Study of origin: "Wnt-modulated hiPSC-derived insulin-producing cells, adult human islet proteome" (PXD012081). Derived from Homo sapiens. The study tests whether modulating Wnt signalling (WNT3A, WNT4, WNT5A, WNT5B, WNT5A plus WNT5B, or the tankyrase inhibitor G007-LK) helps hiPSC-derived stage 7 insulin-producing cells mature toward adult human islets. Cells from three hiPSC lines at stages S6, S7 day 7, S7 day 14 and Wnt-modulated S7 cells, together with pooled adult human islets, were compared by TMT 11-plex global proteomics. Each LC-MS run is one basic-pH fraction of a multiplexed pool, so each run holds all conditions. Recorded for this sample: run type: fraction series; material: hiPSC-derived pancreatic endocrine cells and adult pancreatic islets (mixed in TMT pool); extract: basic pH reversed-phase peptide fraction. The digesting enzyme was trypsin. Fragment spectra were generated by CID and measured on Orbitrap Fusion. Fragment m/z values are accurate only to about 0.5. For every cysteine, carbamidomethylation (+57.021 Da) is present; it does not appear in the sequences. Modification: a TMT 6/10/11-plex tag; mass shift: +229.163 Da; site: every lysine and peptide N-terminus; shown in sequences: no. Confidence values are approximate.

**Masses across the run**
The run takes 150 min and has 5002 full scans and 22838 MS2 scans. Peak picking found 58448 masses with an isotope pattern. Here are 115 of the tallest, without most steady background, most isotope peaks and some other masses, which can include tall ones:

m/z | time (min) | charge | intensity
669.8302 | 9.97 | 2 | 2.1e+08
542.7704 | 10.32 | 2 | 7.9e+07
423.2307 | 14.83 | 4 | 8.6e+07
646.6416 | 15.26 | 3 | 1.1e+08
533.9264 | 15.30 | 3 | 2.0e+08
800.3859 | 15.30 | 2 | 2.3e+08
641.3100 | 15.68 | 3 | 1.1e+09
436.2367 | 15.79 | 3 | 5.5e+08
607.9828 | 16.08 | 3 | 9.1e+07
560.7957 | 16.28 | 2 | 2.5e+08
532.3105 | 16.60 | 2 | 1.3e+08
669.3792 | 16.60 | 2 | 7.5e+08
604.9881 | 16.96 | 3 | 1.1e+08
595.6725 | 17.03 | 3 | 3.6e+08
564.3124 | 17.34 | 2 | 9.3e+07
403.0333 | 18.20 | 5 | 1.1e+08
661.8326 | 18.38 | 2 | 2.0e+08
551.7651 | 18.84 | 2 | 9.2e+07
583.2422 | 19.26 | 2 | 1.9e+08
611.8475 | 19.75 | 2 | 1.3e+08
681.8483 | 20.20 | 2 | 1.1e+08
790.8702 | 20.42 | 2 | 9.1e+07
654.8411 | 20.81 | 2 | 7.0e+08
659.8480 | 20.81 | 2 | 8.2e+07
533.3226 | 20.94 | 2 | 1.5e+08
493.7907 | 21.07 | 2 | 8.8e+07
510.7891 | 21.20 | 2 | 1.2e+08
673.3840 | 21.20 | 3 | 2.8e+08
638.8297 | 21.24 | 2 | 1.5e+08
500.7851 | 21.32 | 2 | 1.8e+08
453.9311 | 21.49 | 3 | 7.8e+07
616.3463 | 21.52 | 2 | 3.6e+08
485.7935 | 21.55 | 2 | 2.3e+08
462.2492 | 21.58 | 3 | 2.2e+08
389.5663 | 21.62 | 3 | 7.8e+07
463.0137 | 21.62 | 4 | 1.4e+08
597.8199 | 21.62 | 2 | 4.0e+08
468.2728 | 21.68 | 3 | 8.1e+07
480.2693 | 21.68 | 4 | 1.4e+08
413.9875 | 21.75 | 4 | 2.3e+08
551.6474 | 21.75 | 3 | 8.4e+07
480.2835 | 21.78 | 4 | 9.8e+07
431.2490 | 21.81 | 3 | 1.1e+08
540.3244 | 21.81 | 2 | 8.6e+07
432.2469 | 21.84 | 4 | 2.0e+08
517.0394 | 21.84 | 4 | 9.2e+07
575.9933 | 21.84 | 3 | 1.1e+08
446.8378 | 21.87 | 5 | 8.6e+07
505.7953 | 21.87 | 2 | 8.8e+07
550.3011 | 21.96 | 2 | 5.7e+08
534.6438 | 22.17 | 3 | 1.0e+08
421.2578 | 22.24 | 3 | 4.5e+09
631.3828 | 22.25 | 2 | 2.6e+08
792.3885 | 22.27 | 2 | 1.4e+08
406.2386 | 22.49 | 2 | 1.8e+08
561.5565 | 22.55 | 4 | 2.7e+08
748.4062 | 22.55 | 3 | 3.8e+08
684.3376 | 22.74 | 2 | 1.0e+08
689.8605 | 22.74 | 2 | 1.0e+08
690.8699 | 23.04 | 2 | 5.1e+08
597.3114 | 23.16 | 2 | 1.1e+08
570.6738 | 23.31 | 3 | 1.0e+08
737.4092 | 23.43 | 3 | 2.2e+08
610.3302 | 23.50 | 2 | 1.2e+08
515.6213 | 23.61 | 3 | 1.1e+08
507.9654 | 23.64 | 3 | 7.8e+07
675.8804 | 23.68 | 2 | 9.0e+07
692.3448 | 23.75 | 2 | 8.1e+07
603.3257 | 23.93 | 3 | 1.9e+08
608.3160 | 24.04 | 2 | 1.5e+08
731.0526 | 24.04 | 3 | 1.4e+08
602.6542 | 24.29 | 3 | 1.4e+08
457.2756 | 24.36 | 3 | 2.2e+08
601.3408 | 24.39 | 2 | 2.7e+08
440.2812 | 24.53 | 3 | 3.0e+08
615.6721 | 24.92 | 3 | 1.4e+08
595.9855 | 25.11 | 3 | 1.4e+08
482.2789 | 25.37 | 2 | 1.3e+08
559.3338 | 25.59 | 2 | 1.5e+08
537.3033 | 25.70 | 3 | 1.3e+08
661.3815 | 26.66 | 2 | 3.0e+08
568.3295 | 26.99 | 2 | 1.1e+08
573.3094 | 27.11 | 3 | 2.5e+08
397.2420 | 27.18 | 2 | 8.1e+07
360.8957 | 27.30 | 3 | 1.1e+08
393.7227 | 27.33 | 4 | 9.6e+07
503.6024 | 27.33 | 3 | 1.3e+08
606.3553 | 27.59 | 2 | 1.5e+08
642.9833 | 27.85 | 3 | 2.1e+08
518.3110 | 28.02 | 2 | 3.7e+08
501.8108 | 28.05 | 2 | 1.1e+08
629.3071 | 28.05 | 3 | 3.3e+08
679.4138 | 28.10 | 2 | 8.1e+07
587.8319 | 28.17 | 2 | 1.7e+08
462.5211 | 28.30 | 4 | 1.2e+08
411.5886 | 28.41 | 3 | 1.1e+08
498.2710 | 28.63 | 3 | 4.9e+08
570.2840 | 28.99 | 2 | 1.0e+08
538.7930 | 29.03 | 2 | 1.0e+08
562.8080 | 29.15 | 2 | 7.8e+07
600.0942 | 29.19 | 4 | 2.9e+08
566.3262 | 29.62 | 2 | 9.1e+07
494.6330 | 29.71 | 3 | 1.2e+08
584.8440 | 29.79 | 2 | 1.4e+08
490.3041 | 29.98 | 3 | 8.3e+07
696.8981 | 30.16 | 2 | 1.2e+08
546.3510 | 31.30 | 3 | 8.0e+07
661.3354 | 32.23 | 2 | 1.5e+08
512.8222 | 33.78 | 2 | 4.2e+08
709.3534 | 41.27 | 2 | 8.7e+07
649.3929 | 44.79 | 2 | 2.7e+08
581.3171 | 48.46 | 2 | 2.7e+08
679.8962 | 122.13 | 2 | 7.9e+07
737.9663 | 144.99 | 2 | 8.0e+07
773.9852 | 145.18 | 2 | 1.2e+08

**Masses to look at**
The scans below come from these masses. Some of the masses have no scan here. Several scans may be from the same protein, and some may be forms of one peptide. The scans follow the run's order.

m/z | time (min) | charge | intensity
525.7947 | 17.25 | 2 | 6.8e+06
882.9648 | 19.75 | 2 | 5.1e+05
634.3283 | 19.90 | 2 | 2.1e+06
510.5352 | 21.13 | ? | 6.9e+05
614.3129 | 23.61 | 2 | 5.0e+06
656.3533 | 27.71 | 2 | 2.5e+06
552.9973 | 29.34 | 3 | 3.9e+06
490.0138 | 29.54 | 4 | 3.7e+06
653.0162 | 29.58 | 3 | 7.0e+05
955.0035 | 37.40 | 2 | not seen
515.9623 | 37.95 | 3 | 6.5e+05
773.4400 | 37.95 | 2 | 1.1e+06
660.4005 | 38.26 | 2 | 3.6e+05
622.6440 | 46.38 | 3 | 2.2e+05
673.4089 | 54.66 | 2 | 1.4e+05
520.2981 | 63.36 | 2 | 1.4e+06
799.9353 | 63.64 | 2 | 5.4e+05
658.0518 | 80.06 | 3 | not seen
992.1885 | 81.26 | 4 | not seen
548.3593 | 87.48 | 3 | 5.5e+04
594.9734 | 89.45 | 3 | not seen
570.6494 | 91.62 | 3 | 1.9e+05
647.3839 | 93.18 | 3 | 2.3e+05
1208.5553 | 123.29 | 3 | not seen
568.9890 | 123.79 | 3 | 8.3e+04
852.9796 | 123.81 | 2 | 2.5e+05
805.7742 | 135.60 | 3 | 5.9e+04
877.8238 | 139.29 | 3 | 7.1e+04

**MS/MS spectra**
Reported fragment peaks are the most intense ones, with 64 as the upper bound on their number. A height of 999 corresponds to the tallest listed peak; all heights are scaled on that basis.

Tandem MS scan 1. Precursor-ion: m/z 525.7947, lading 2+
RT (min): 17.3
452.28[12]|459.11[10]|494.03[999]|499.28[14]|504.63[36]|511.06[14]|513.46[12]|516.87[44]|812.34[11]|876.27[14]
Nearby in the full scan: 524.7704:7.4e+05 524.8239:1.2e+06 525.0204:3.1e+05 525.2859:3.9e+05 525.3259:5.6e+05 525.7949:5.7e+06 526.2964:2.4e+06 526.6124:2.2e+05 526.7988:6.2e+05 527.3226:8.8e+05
Annotated peaks: precursor-H2O++ (516.87)
Putative peptide: AVLM[Oxidation]SER [good]
Source protein: Clustered mitochondria protein homolog (CLUH, O75153)

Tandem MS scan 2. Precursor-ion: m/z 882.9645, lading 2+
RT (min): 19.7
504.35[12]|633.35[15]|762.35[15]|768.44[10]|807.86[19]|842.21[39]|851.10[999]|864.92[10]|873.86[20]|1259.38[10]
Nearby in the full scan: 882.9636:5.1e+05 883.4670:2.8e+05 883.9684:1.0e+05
Annotated peaks: y2 (504.35) | y3 (633.35) | precursor-H2O++ (873.86)
Putative peptide: M[Oxidation]EQQQLEEQK [good]
Source protein: Lymphoid-specific helicase (HELLS, Q9NRZ9)

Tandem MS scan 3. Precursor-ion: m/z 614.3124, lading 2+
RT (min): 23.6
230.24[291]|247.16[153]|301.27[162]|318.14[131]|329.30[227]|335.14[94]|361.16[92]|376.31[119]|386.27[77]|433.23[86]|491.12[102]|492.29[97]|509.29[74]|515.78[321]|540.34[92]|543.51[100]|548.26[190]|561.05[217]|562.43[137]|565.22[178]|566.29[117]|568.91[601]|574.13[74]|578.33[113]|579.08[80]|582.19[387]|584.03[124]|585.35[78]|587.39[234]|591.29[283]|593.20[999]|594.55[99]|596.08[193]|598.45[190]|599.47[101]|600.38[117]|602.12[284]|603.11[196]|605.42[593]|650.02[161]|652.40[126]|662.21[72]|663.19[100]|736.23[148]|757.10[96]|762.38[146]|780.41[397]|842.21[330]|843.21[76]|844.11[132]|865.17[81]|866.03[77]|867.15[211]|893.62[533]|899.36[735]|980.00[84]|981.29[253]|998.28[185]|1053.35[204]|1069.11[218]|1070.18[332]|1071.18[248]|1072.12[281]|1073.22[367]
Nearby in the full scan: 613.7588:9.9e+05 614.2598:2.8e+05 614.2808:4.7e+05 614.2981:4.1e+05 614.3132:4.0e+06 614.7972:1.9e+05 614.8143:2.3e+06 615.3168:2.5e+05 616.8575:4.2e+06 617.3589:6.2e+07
Annotated peaks: a1 (301.27) | y2-NH3 (318.14) | b1 (329.30) | y2 (335.14) | b2 (492.29) | precursor-H2O++ (605.42) | b3 (652.40) | y5 (736.23) | b4-H2O (762.38) | b4 (780.41) | b5 (893.62) | y6 (899.36)
Putative peptide: VYCQICR [firm]
Source protein: Bromodomain adjacent to zinc finger domain protein 2B (BAZ2B, Q9UIF8)

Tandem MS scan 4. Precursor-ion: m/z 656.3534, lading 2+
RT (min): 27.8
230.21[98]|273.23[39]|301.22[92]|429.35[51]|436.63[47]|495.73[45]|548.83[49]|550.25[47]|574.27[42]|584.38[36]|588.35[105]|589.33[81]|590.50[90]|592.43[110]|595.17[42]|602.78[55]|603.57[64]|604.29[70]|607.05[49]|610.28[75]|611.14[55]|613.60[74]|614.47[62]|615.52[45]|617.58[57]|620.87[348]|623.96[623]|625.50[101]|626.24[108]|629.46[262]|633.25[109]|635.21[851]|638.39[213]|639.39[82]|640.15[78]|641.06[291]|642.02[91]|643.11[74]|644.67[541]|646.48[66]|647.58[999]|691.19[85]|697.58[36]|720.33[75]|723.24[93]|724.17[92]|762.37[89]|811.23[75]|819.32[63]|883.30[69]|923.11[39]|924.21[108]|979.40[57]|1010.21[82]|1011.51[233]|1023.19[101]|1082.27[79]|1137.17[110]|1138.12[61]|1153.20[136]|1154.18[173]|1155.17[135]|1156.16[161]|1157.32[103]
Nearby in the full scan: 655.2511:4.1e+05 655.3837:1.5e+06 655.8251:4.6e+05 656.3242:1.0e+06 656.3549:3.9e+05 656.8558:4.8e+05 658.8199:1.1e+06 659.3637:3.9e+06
Annotated peaks: a1 (273.23) | b1 (301.22) | b2 (429.35) | y5 (550.25) | b3-H2O (574.27) | b3 (592.43) | y6-NH3 (604.29) | precursor-H2O++ (647.58) | b4 (691.19) | y7 (720.33) | b5 (762.37) | b6 (819.32) | y9 (1011.51)
Putative peptide: AQYVAGNGFR [firm]
Source protein: Anaphase-promoting complex subunit 4 (ANAPC4, Q9UJX5)

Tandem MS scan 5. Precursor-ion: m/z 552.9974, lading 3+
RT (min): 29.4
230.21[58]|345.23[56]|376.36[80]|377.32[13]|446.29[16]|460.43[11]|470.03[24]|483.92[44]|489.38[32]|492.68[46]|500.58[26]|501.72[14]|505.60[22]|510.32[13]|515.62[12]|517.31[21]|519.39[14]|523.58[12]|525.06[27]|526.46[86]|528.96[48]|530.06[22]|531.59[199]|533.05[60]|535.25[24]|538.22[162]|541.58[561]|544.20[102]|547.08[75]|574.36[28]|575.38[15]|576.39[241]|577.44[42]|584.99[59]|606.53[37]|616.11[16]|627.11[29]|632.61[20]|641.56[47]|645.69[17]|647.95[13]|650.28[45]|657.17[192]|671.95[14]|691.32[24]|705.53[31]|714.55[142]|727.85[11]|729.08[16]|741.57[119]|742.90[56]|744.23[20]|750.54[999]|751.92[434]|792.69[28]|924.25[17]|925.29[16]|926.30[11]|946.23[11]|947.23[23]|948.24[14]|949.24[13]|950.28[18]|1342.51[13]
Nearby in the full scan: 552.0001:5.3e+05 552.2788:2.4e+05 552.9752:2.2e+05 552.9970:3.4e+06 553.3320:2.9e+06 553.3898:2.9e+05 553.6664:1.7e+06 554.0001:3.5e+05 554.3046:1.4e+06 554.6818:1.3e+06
Annotated peaks: b1 (345.23) | y1 (376.36) | y1 13C (377.32) | b4++ (483.92) | y2 (489.38) | y5++ (525.06) | b5++ (541.58) | precursor-H2O+++ (547.08) | y3 (576.39) | y3 13C (577.44) | b6++ (584.99) | y6++ (606.53) | b7-H2O++ (632.61) | b7++ (641.56) | y7++ (657.17) | y4 (691.32)
Putative peptide: DTYKDSIK [firm]
Source protein: Kinetochore protein Spc25 (SPC25, Q9HBM1)

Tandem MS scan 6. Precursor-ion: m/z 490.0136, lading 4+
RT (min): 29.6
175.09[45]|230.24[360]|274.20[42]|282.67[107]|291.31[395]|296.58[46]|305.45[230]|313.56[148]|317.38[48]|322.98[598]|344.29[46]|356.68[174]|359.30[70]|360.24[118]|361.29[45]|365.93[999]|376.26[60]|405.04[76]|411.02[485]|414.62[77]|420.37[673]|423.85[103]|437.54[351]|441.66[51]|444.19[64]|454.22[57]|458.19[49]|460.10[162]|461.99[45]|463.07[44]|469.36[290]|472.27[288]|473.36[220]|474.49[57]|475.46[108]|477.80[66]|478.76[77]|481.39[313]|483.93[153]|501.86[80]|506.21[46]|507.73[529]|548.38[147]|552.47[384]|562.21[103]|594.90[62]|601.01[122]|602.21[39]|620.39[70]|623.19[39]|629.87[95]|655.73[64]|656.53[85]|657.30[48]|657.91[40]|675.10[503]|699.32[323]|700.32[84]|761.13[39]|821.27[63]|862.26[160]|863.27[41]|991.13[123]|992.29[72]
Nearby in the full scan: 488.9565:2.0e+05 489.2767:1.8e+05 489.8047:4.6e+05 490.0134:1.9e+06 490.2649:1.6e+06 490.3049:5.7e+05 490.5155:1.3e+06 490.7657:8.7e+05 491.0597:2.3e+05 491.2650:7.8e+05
Annotated peaks: y1 (175.09) | y2 (274.20) | b3++ (305.45) | b1 (344.29) | b5+++ (365.93) | b6+++ (420.37) | y3 (437.54) | b2-H2O (454.22) | b7+++ (469.36) | b2 (472.27) | b4++ (483.93) | b8+++ (507.73) | b5++ (548.38) | y4 (552.47) | b9+++ (562.21) | b6++ (629.87) | y8++ (675.10) | y5 (699.32) | y5 13C (700.32) | b8++ (761.13) | y6 (862.26) | y6 13C (863.27)
Putative peptide: NQHKEYFDYVR [firm]
Source protein: Phytanoyl-CoA hydroxylase-interacting protein-like (PHYHIPL, Q96FC7)

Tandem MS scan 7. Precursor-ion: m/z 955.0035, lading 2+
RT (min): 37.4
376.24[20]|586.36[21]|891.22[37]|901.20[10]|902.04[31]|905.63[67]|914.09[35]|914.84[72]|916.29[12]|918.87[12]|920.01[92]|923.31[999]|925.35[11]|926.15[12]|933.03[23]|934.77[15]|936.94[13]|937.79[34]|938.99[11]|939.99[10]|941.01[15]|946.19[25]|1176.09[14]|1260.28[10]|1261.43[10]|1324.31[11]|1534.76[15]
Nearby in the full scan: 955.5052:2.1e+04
Annotated peaks: y3 (586.36) | b7 (933.03)
Putative peptide: AGLNCSTENM[Oxidation]PIK [good]
Source protein: Eukaryotic translation initiation factor 2 subunit 1 (EIF2S1, P05198)

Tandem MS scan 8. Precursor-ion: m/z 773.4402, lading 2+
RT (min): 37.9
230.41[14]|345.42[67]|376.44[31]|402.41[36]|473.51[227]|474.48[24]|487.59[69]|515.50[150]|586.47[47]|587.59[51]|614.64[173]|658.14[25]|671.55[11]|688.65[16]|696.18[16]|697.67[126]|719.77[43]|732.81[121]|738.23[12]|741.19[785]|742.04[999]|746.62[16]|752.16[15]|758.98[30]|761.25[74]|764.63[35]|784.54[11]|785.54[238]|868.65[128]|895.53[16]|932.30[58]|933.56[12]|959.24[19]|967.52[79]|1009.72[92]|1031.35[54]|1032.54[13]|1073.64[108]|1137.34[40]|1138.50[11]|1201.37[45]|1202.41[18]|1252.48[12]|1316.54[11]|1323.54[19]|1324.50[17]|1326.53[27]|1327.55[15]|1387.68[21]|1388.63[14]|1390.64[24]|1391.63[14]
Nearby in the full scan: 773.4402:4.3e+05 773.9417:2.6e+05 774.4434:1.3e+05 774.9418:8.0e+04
Annotated peaks: b1 (345.42) | y1 (376.44) | b2 (402.41) | y2 (473.51) | y2 13C (474.48) | a3 (487.59) | b3 (515.50) | a4 (586.47) | y3 (587.59) | b4 (614.64) | precursor-H2O++ (764.63) | y5 (785.54) | b8 (1073.64)
Putative peptide: DGIVM[Oxidation]PTNPK [firm]
Source protein: Junctional adhesion molecule A (F11R, Q9Y624)

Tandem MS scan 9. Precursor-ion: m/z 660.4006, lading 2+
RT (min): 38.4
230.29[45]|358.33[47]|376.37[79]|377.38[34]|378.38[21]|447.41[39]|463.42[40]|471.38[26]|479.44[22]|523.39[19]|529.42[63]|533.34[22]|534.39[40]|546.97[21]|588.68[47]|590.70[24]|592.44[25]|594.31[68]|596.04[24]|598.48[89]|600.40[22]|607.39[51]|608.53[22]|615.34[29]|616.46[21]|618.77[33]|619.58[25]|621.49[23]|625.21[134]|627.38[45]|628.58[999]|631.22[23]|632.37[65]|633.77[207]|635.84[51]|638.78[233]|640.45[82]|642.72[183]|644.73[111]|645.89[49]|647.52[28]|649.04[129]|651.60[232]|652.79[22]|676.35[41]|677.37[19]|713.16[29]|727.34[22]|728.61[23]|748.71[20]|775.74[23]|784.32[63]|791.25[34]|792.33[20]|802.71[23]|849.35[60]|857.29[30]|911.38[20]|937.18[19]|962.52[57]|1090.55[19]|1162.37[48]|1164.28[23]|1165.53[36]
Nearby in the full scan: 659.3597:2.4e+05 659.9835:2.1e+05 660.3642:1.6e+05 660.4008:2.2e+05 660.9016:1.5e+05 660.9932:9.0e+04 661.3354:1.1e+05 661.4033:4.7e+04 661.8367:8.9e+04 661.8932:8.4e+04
Annotated peaks: y1 (376.37) | y2 (463.42) | b2 (471.38) | y3 (592.44) | b4-NH3 (598.48) | b4 (615.34) | precursor-H2O++ (651.60) | b5 (728.61) | y7 (962.52)
Putative peptide: QIGSLESK [good]
Source protein: Small conductance calcium-activated potassium channel protein 3 (KCNN3, Q9UGI6)

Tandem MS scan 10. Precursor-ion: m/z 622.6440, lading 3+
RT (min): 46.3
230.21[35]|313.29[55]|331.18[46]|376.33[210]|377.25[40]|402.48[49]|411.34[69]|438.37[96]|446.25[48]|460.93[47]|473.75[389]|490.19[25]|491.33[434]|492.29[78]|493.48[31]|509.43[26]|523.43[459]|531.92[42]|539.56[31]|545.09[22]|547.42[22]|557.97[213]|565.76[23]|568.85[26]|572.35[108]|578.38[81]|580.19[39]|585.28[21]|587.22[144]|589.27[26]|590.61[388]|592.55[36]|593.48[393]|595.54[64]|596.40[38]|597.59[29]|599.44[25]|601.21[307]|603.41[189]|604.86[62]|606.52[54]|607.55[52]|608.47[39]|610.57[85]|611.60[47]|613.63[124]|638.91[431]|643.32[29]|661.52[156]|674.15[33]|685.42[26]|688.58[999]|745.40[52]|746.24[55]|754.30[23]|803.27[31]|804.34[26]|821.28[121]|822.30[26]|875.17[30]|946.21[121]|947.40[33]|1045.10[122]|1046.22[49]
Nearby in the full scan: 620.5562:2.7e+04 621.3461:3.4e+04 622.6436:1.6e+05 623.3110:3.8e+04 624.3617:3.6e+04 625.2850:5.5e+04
Annotated peaks: y1 (376.33) | y1 13C (377.25) | b6++ (438.37) | y6++ (460.93) | b7++ (473.75) | y2 (491.33) | y2 13C (492.29) | b8++ (523.43) | y8++ (531.92) | y3-H2O (572.35) | y3 (590.61) | b9++ (603.41) | b10++ (638.91) | y4 (661.52) | b11++ (688.58) | y5 (821.28) | y5 13C (822.30) | b7 (946.21) | b7 13C (947.40)
Putative peptide: GCP[Oxidation]EDAAVCAVDK [fair]
Source protein: Cation-independent mannose-6-phosphate receptor (IGF2R, P11717), if the peptide is right

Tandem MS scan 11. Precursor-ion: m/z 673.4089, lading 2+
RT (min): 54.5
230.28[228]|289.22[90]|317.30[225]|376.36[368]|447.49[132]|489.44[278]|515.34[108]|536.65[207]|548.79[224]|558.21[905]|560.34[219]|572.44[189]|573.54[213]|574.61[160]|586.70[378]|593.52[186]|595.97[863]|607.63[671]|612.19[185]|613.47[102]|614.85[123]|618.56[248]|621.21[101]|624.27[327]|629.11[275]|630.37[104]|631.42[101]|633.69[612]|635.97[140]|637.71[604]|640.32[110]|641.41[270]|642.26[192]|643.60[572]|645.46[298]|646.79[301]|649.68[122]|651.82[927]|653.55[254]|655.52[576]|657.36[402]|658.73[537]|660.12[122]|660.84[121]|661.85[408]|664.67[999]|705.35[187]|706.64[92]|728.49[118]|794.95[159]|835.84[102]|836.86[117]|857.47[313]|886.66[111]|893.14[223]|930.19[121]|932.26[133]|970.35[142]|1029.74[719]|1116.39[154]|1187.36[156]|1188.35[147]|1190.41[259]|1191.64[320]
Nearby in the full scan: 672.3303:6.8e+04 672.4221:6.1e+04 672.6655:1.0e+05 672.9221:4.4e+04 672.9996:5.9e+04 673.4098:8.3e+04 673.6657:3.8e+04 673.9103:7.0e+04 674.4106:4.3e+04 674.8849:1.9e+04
Annotated peaks: a1 (289.22) | b1 (317.30) | y1 (376.36) | y2 (489.44) | y7++ (515.34) | a4 (613.47) | y3 (618.56) | b4 (641.41) | precursor-H2O++ (664.67) | y4 (705.35) | b5 (728.49) | b6 (857.47) | y7 (1029.74)
Putative peptide: SPNLSEIK [fair]
Source protein: Inactive tyrosine-protein kinase PEAK1 (PEAK1, Q9H792), if the peptide is right

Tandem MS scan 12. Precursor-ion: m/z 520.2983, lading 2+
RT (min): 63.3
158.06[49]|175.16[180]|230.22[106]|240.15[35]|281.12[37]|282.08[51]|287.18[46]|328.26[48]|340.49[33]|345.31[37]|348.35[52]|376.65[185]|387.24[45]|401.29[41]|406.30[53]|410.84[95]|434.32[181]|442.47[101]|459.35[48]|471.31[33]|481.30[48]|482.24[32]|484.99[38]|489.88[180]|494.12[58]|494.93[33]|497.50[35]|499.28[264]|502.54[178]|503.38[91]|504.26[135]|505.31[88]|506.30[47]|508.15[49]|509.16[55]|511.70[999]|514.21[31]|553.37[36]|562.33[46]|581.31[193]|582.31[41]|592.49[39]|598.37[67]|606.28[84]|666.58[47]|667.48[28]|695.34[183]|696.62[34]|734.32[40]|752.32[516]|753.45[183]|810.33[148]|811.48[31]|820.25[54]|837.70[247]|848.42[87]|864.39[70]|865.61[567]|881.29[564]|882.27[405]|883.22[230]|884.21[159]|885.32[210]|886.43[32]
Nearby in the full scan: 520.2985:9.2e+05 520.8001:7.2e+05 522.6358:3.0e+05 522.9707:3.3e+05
Annotated peaks: y1-NH3 (158.06) | y1 (175.16) | y4++ (230.22) | b1 (287.18) | y3-NH3 (328.26) | y3 (345.31) | a2 (406.30) | b2 (434.32) | y4 (459.35) | precursor-H2O++ (511.70) | a3 (553.37) | b3 (581.31) | b3 13C (582.31) | y5 (606.28) | b4 (695.34) | b5-H2O (734.32) | b5 (752.32) | y6 (753.45) | b6-NH3 (848.42) | b6 (865.61)
Putative peptide: GFFNGLR [firm]
Source protein: Dehydrogenase/reductase SDR family member 7 (DHRS7, Q9Y394)

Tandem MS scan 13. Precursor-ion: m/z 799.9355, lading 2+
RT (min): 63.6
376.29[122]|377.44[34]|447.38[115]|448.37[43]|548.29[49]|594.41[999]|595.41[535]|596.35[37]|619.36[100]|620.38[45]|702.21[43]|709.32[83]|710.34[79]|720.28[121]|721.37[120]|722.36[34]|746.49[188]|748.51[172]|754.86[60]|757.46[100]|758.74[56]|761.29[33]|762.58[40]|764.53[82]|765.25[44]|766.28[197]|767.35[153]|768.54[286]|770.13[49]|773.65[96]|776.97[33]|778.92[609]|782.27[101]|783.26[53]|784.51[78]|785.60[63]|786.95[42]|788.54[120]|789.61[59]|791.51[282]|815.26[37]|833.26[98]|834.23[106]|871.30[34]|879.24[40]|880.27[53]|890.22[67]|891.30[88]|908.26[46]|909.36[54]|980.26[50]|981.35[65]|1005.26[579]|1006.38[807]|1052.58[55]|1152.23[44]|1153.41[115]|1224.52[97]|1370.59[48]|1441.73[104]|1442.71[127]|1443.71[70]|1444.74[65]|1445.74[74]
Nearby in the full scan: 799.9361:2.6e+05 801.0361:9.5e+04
Annotated peaks: y1 (376.29) | y1 13C (377.44) | y2 or b2 (447.38) | b3 (548.29) | y3 (594.41) | b4 (619.36) | b4 13C (620.38) | y4 (709.32) | b5 (720.28) | y5 (766.28) | b6 (833.26) | b8 (1005.26)
Putative peptide: GCTATLGN[Deamidated]FAK [firm]
Source protein: Small ribosomal subunit protein uS5 (RPS2, P15880)

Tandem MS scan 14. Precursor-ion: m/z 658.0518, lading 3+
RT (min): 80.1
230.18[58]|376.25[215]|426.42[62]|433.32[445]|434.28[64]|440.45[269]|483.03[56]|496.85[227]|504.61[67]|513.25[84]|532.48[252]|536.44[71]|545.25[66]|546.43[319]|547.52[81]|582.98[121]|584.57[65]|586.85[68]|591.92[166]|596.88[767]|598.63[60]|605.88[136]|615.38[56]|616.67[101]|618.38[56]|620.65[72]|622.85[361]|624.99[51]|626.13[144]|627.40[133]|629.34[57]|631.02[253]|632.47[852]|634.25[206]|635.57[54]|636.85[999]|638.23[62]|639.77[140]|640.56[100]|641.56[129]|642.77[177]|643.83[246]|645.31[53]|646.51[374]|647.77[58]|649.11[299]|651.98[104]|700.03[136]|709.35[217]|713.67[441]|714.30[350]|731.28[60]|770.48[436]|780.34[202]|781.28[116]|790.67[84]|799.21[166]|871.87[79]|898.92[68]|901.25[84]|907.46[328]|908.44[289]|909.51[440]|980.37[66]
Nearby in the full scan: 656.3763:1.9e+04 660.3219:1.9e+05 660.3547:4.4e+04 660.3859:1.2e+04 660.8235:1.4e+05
Annotated peaks: y1 (376.25) | y2 (433.32) | y2 13C (434.28) | b3++ (440.45) | b4++ (496.85) | b5++ (532.48) | y3 (546.43) | b6++ (596.88) | b7++ (632.47) | y4 (709.35) | b8++ (713.67) | b9++ (770.48) | y5 (780.34) | y5 13C (781.28) | y10++ (790.67) | b10++ (799.21) | y6 (909.51) | y7 (980.37)
Putative peptide: M[Dioxidation]KEIAEAYLGK [good]
Source protein: Heat shock cognate 71 kDa protein (HSPA8, P11142)

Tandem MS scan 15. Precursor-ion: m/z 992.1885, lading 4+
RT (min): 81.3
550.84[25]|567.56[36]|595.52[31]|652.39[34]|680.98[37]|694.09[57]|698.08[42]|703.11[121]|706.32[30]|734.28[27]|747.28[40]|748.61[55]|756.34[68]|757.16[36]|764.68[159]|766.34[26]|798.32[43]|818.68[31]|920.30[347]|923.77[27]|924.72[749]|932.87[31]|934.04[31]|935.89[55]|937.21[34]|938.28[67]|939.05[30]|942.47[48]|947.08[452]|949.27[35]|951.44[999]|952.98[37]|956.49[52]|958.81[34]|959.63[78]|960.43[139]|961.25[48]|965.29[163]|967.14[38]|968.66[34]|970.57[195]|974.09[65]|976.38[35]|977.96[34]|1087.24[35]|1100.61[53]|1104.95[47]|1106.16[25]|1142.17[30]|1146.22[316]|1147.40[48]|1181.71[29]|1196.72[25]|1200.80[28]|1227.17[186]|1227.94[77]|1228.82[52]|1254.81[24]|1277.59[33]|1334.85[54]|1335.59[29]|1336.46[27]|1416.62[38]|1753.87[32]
Annotated peaks: none made
Putative peptide: none found

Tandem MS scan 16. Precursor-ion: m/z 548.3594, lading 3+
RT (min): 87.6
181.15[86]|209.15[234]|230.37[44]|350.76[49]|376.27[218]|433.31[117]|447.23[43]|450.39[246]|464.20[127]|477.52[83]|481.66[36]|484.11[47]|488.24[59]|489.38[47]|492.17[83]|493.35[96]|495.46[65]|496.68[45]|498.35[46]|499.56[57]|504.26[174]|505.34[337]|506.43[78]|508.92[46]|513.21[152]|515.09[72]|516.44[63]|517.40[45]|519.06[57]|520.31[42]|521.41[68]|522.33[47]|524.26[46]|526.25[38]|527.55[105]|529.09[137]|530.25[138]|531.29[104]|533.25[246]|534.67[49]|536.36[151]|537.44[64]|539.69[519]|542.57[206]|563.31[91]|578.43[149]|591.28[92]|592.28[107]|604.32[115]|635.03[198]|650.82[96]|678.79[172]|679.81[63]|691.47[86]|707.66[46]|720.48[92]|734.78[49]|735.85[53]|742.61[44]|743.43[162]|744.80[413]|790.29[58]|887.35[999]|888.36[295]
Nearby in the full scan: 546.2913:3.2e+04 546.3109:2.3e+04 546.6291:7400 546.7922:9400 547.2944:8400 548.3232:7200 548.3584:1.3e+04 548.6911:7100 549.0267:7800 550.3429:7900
Annotated peaks: y4 (488.24) | b5++ (529.09) | precursor-H2O+++ (542.57) | b6++ (578.43) | b7++ (635.03) | y9++ (650.82) | b8++ (691.47)
Putative peptide: IKVQEVILSR [good]
Source protein: tRNA-splicing endonuclease subunit Sen2 (TSEN2, Q8NCE0)

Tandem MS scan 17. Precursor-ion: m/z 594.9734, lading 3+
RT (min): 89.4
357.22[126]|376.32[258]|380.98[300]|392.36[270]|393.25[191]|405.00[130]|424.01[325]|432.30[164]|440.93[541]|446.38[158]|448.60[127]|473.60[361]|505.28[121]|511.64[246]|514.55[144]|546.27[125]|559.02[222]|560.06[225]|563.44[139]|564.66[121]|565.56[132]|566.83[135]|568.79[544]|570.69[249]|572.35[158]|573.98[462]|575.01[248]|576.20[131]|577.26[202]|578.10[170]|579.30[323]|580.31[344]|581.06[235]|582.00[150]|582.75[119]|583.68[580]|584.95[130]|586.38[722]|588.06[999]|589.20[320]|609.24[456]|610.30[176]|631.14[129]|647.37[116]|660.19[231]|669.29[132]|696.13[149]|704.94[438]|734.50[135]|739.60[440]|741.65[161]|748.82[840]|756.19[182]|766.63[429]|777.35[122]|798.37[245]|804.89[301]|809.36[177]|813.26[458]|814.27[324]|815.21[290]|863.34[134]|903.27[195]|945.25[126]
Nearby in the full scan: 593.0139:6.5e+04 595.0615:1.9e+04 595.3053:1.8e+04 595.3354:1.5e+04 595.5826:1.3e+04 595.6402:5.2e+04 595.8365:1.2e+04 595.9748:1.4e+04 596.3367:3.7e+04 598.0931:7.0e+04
Annotated peaks: y3-H2O (357.22) | b5++ (440.93) | y4 (446.38) | b6++ (514.55) | y9++ (588.06) | b3 (609.24) | b3 13C (610.30) | b8++ (669.29) | y11++ or b9-H2O++ (696.13) | b9++ (704.94) | b10++ (748.82) | b11++ (804.89)
Putative peptide: YTDRDFYFASIR [good]
Source protein: Mitochondrial ribosome and complex I assembly factor AltMIEF1 (MIEF1, L0R8F8)

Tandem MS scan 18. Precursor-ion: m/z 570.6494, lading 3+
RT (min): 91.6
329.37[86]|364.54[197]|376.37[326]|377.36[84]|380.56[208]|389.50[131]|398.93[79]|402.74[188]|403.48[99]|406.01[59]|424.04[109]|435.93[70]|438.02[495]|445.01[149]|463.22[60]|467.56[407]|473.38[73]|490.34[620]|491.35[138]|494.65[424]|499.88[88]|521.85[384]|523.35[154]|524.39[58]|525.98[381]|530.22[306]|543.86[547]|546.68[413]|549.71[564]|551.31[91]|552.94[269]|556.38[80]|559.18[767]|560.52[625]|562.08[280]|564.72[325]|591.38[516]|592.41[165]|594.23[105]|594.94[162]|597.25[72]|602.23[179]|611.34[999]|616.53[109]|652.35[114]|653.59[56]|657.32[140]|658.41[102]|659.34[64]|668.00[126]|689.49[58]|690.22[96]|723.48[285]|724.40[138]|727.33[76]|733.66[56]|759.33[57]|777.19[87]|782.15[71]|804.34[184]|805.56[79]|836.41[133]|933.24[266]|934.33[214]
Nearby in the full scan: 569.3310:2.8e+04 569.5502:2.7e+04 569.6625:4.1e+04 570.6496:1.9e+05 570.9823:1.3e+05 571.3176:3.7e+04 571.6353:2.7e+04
Annotated peaks: b1 or b4++ (329.37) | y1 (376.37) | y1 13C (377.36) | b5++ (402.74) | b6++ (467.56) | y2-NH3 (473.38) | y2 (490.34) | y2 13C (491.35) | b7-H2O++ (551.31) | b7++ (560.52) | precursor-H2O+++ (564.72) | y3 (591.38) | y3 13C (592.41) | b4 (657.32) | b9++ (668.00) | y4-H2O (759.33) | b5 (804.34)
Putative peptide: VSQLM[Oxidation]EWTNK [firm]
Source protein: Dolichyl-diphosphooligosaccharide--protein glycosyltransferase subunit MAGT1 (MAGT1, Q9H0U3)

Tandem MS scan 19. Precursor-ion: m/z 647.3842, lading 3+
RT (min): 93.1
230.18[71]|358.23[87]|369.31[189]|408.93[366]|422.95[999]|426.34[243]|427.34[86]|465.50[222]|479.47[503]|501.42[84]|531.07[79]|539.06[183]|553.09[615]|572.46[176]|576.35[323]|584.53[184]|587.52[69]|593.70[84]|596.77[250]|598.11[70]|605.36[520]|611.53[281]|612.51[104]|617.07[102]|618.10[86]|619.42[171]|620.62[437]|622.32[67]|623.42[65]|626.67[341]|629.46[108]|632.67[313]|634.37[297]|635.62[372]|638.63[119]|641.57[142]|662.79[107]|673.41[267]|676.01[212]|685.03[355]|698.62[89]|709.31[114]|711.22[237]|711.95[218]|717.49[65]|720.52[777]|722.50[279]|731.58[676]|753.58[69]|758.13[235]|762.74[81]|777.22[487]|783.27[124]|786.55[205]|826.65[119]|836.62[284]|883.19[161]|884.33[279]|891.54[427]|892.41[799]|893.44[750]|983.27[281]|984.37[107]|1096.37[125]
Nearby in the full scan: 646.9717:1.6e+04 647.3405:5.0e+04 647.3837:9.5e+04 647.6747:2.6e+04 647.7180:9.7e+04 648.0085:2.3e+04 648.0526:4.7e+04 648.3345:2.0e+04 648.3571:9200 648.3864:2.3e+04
Annotated peaks: b2++ (358.23) | b3++ (422.95) | b4++ (479.47) | y4 (501.42) | b5++ (553.09) | y5 (572.46) | b1 (587.52) | b6++ (634.37) | precursor-H2O+++ (641.57) | y6 (673.41) | b7-H2O++ (676.01) | b7++ (685.03) | b8++ (720.52) | b9++ (777.22) | b10++ or b3-H2O (826.65) | y7 (836.62)
Putative peptide: KQEIFYTAIVNR [firm]
Source protein: Lymphoid-specific helicase (HELLS, Q9NRZ9)

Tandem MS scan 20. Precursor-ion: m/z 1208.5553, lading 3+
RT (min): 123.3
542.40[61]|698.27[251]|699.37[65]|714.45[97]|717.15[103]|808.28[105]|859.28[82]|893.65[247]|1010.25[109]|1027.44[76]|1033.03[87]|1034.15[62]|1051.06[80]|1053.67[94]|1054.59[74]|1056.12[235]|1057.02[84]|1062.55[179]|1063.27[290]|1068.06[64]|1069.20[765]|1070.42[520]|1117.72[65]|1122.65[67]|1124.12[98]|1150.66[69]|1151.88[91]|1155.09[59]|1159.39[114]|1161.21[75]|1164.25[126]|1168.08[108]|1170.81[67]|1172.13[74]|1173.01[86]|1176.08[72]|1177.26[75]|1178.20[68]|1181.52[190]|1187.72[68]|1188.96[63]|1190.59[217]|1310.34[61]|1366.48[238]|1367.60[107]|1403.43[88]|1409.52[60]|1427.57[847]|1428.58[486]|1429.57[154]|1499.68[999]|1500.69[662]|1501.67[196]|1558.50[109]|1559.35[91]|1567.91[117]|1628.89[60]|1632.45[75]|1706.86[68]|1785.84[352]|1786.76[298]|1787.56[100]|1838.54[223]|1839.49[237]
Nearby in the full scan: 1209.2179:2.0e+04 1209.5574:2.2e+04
Annotated peaks: b12++ (714.45) | y8 (859.28) | b20++ (1027.44) | b21++ (1063.27) | b8 (1069.20) | b12-H2O (1409.52) | b12 (1427.57) | b12 13C (1428.58) | y16 (1499.68) | y16 13C (1500.69) | b16 (1785.84) | b16 13C (1786.76) | y21 (1838.54) | y21 13C (1839.49)
Putative peptide: LYQSAGGM[Dioxidation]P[Oxidation]GGMPGGFPGGGAPPSGGASSGPTIEEVD [speculative]
Source protein: Heat shock cognate 71 kDa protein (HSPA8, P11142), if the peptide is right

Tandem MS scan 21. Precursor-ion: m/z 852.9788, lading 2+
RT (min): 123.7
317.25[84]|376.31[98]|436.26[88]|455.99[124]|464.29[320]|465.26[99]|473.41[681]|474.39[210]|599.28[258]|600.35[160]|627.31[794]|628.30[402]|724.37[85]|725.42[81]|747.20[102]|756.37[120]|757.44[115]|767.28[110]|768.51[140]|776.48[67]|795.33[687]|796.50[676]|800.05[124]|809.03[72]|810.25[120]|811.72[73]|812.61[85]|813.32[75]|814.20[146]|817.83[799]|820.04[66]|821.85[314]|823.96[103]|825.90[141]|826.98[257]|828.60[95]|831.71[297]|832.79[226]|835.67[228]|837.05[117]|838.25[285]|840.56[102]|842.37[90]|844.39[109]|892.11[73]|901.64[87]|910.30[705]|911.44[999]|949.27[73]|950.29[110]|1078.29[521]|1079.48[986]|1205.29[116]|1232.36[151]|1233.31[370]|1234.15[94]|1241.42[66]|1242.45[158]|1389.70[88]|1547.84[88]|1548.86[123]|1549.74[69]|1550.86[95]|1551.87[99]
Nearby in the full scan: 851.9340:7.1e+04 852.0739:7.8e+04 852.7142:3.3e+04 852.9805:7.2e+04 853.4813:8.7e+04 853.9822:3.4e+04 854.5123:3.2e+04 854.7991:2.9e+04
Annotated peaks: b1 (317.25) | y1 (376.31) | a2 (436.26) | b2 (464.29) | b2 13C (465.26) | y2 (473.41) | y2 13C (474.39) | a3 (599.28) | b3 (627.31) | b3 13C (628.30) | b4 (724.37) | y4 (756.37) | b5 (795.33) | y5 (813.32) | y6 (910.30) | b7 (949.27) | y8 (1078.29) | b9 (1232.36) | y9 (1241.42)
Putative peptide: SFYPAPGPWPK [firm]
Source protein: Microtubule cross-linking factor 3 (MTCL3, Q5TF21)

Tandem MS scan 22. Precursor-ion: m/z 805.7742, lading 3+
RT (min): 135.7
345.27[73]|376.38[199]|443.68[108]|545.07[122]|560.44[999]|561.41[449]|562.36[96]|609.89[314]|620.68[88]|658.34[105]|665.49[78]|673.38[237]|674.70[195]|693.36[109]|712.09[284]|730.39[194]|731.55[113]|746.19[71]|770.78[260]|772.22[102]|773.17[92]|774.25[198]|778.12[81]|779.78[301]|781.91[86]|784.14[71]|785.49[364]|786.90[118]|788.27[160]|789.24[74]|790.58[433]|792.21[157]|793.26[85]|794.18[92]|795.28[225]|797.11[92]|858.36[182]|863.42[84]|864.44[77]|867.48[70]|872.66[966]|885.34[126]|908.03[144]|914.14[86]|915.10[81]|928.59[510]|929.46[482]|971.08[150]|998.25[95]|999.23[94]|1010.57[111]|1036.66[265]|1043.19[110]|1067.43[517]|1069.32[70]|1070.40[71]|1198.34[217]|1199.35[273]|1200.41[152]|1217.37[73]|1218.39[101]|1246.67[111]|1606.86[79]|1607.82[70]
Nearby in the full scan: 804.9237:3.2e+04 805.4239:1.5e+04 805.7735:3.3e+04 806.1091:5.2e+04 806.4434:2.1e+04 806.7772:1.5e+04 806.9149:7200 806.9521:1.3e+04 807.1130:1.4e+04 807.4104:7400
Annotated peaks: none made
Putative peptide: no peptide assigned

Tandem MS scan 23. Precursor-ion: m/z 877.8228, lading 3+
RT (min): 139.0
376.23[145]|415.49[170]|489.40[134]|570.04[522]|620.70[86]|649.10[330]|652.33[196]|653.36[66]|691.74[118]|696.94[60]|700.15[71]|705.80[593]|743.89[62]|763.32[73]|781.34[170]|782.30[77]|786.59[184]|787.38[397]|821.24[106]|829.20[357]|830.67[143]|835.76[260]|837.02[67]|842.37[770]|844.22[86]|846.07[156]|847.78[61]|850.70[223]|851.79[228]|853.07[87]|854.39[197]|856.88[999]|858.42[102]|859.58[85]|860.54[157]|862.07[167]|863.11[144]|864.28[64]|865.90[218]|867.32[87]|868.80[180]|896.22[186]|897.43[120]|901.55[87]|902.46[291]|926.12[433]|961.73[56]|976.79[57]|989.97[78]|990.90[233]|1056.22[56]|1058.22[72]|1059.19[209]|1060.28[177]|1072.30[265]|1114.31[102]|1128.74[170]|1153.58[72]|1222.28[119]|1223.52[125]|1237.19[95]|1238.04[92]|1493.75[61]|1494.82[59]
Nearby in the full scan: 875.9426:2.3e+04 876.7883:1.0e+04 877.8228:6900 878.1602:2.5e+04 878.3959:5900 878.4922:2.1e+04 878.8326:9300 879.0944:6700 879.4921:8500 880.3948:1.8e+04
Annotated peaks: y1 (376.23) | b6++ (570.04) | b8++ (649.10) | y3 (652.33) | y3 13C (653.36) | b2 (700.15) | b9++ (705.80) | y4-H2O (763.32) | y4 (781.34) | y4 13C (782.30) | b10++ (787.38) | b3 (829.20) | y12-H2O++ (844.22) | y12++ (853.07) | b11++ (868.80) | y5 (896.22) | y13++ (901.55) | b12++ or b4 (926.12) | y6 (1059.19) | y6 13C (1060.28) | b14++ (1072.30) | b15++ (1128.74) | y7 (1222.28) | y10 (1493.75) | y10 13C (1494.82)
Putative peptide: KIEPPDTGLYYDEYLK [firm]
Source protein: Nucleobindin-2 (NUCB2, P80303)

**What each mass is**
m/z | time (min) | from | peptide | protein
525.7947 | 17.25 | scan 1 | AVLM[Oxidation]SER | CLUH
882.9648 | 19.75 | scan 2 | M[Oxidation]EQQQLEEQK | HELLS
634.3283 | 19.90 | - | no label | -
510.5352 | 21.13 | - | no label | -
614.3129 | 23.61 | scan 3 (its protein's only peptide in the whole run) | VYCQICR | BAZ2B (rests on one peptide)
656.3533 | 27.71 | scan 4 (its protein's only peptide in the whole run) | AQYVAGNGFR | ANAPC4 (rests on one peptide)
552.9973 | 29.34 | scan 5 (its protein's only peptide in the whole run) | DTYKDSIK | SPC25 (rests on one peptide)
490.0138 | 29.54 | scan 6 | NQHKEYFDYVR | PHYHIPL
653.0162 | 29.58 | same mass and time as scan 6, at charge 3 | NQHKEYFDYVR | PHYHIPL
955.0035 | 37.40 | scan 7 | AGLNCSTENM[Oxidation]PIK | EIF2S1
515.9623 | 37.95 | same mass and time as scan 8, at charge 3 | DGIVM[Oxidation]PTNPK | F11R
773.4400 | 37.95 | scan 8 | DGIVM[Oxidation]PTNPK | F11R
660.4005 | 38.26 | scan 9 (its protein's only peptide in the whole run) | QIGSLESK | KCNN3 (rests on one peptide)
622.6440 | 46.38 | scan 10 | GCP[Oxidation]EDAAVCAVDK (uncertain) | IGF2R, if the peptide is right
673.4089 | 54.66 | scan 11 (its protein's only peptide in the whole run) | SPNLSEIK (uncertain) | PEAK1, if the peptide is right (rests on one peptide)
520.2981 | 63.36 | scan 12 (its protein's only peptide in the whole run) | GFFNGLR | DHRS7 (rests on one peptide)
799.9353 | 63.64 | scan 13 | GCTATLGN[Deamidated]FAK | RPS2
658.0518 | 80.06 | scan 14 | M[Dioxidation]KEIAEAYLGK | HSPA8
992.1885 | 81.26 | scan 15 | no label | -
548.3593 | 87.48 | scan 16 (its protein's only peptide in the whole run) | IKVQEVILSR | TSEN2 (rests on one peptide)
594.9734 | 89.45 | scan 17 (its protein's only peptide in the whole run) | YTDRDFYFASIR | MIEF1 (rests on one peptide)
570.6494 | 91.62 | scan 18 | VSQLM[Oxidation]EWTNK | MAGT1
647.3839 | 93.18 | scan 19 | KQEIFYTAIVNR | HELLS
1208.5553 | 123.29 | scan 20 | LYQSAGGM[Dioxidation]P[Oxidation]GGMPGGFPGGGAPPSGGASSGPTIEEVD (only a guess) | HSPA8, if the peptide is right
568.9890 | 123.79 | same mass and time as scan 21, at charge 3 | SFYPAPGPWPK | MTCL3
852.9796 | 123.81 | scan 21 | SFYPAPGPWPK | MTCL3
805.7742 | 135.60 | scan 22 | no label | -
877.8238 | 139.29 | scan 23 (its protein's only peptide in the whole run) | KIEPPDTGLYYDEYLK | NUCB2 (rests on one peptide)

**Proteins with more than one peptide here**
- Scans 2 and 19: 2 peptides of Lymphoid-specific helicase (HELLS, Q9NRZ9). These scans cover residues 86-95 and 475-486 of its 838 residues.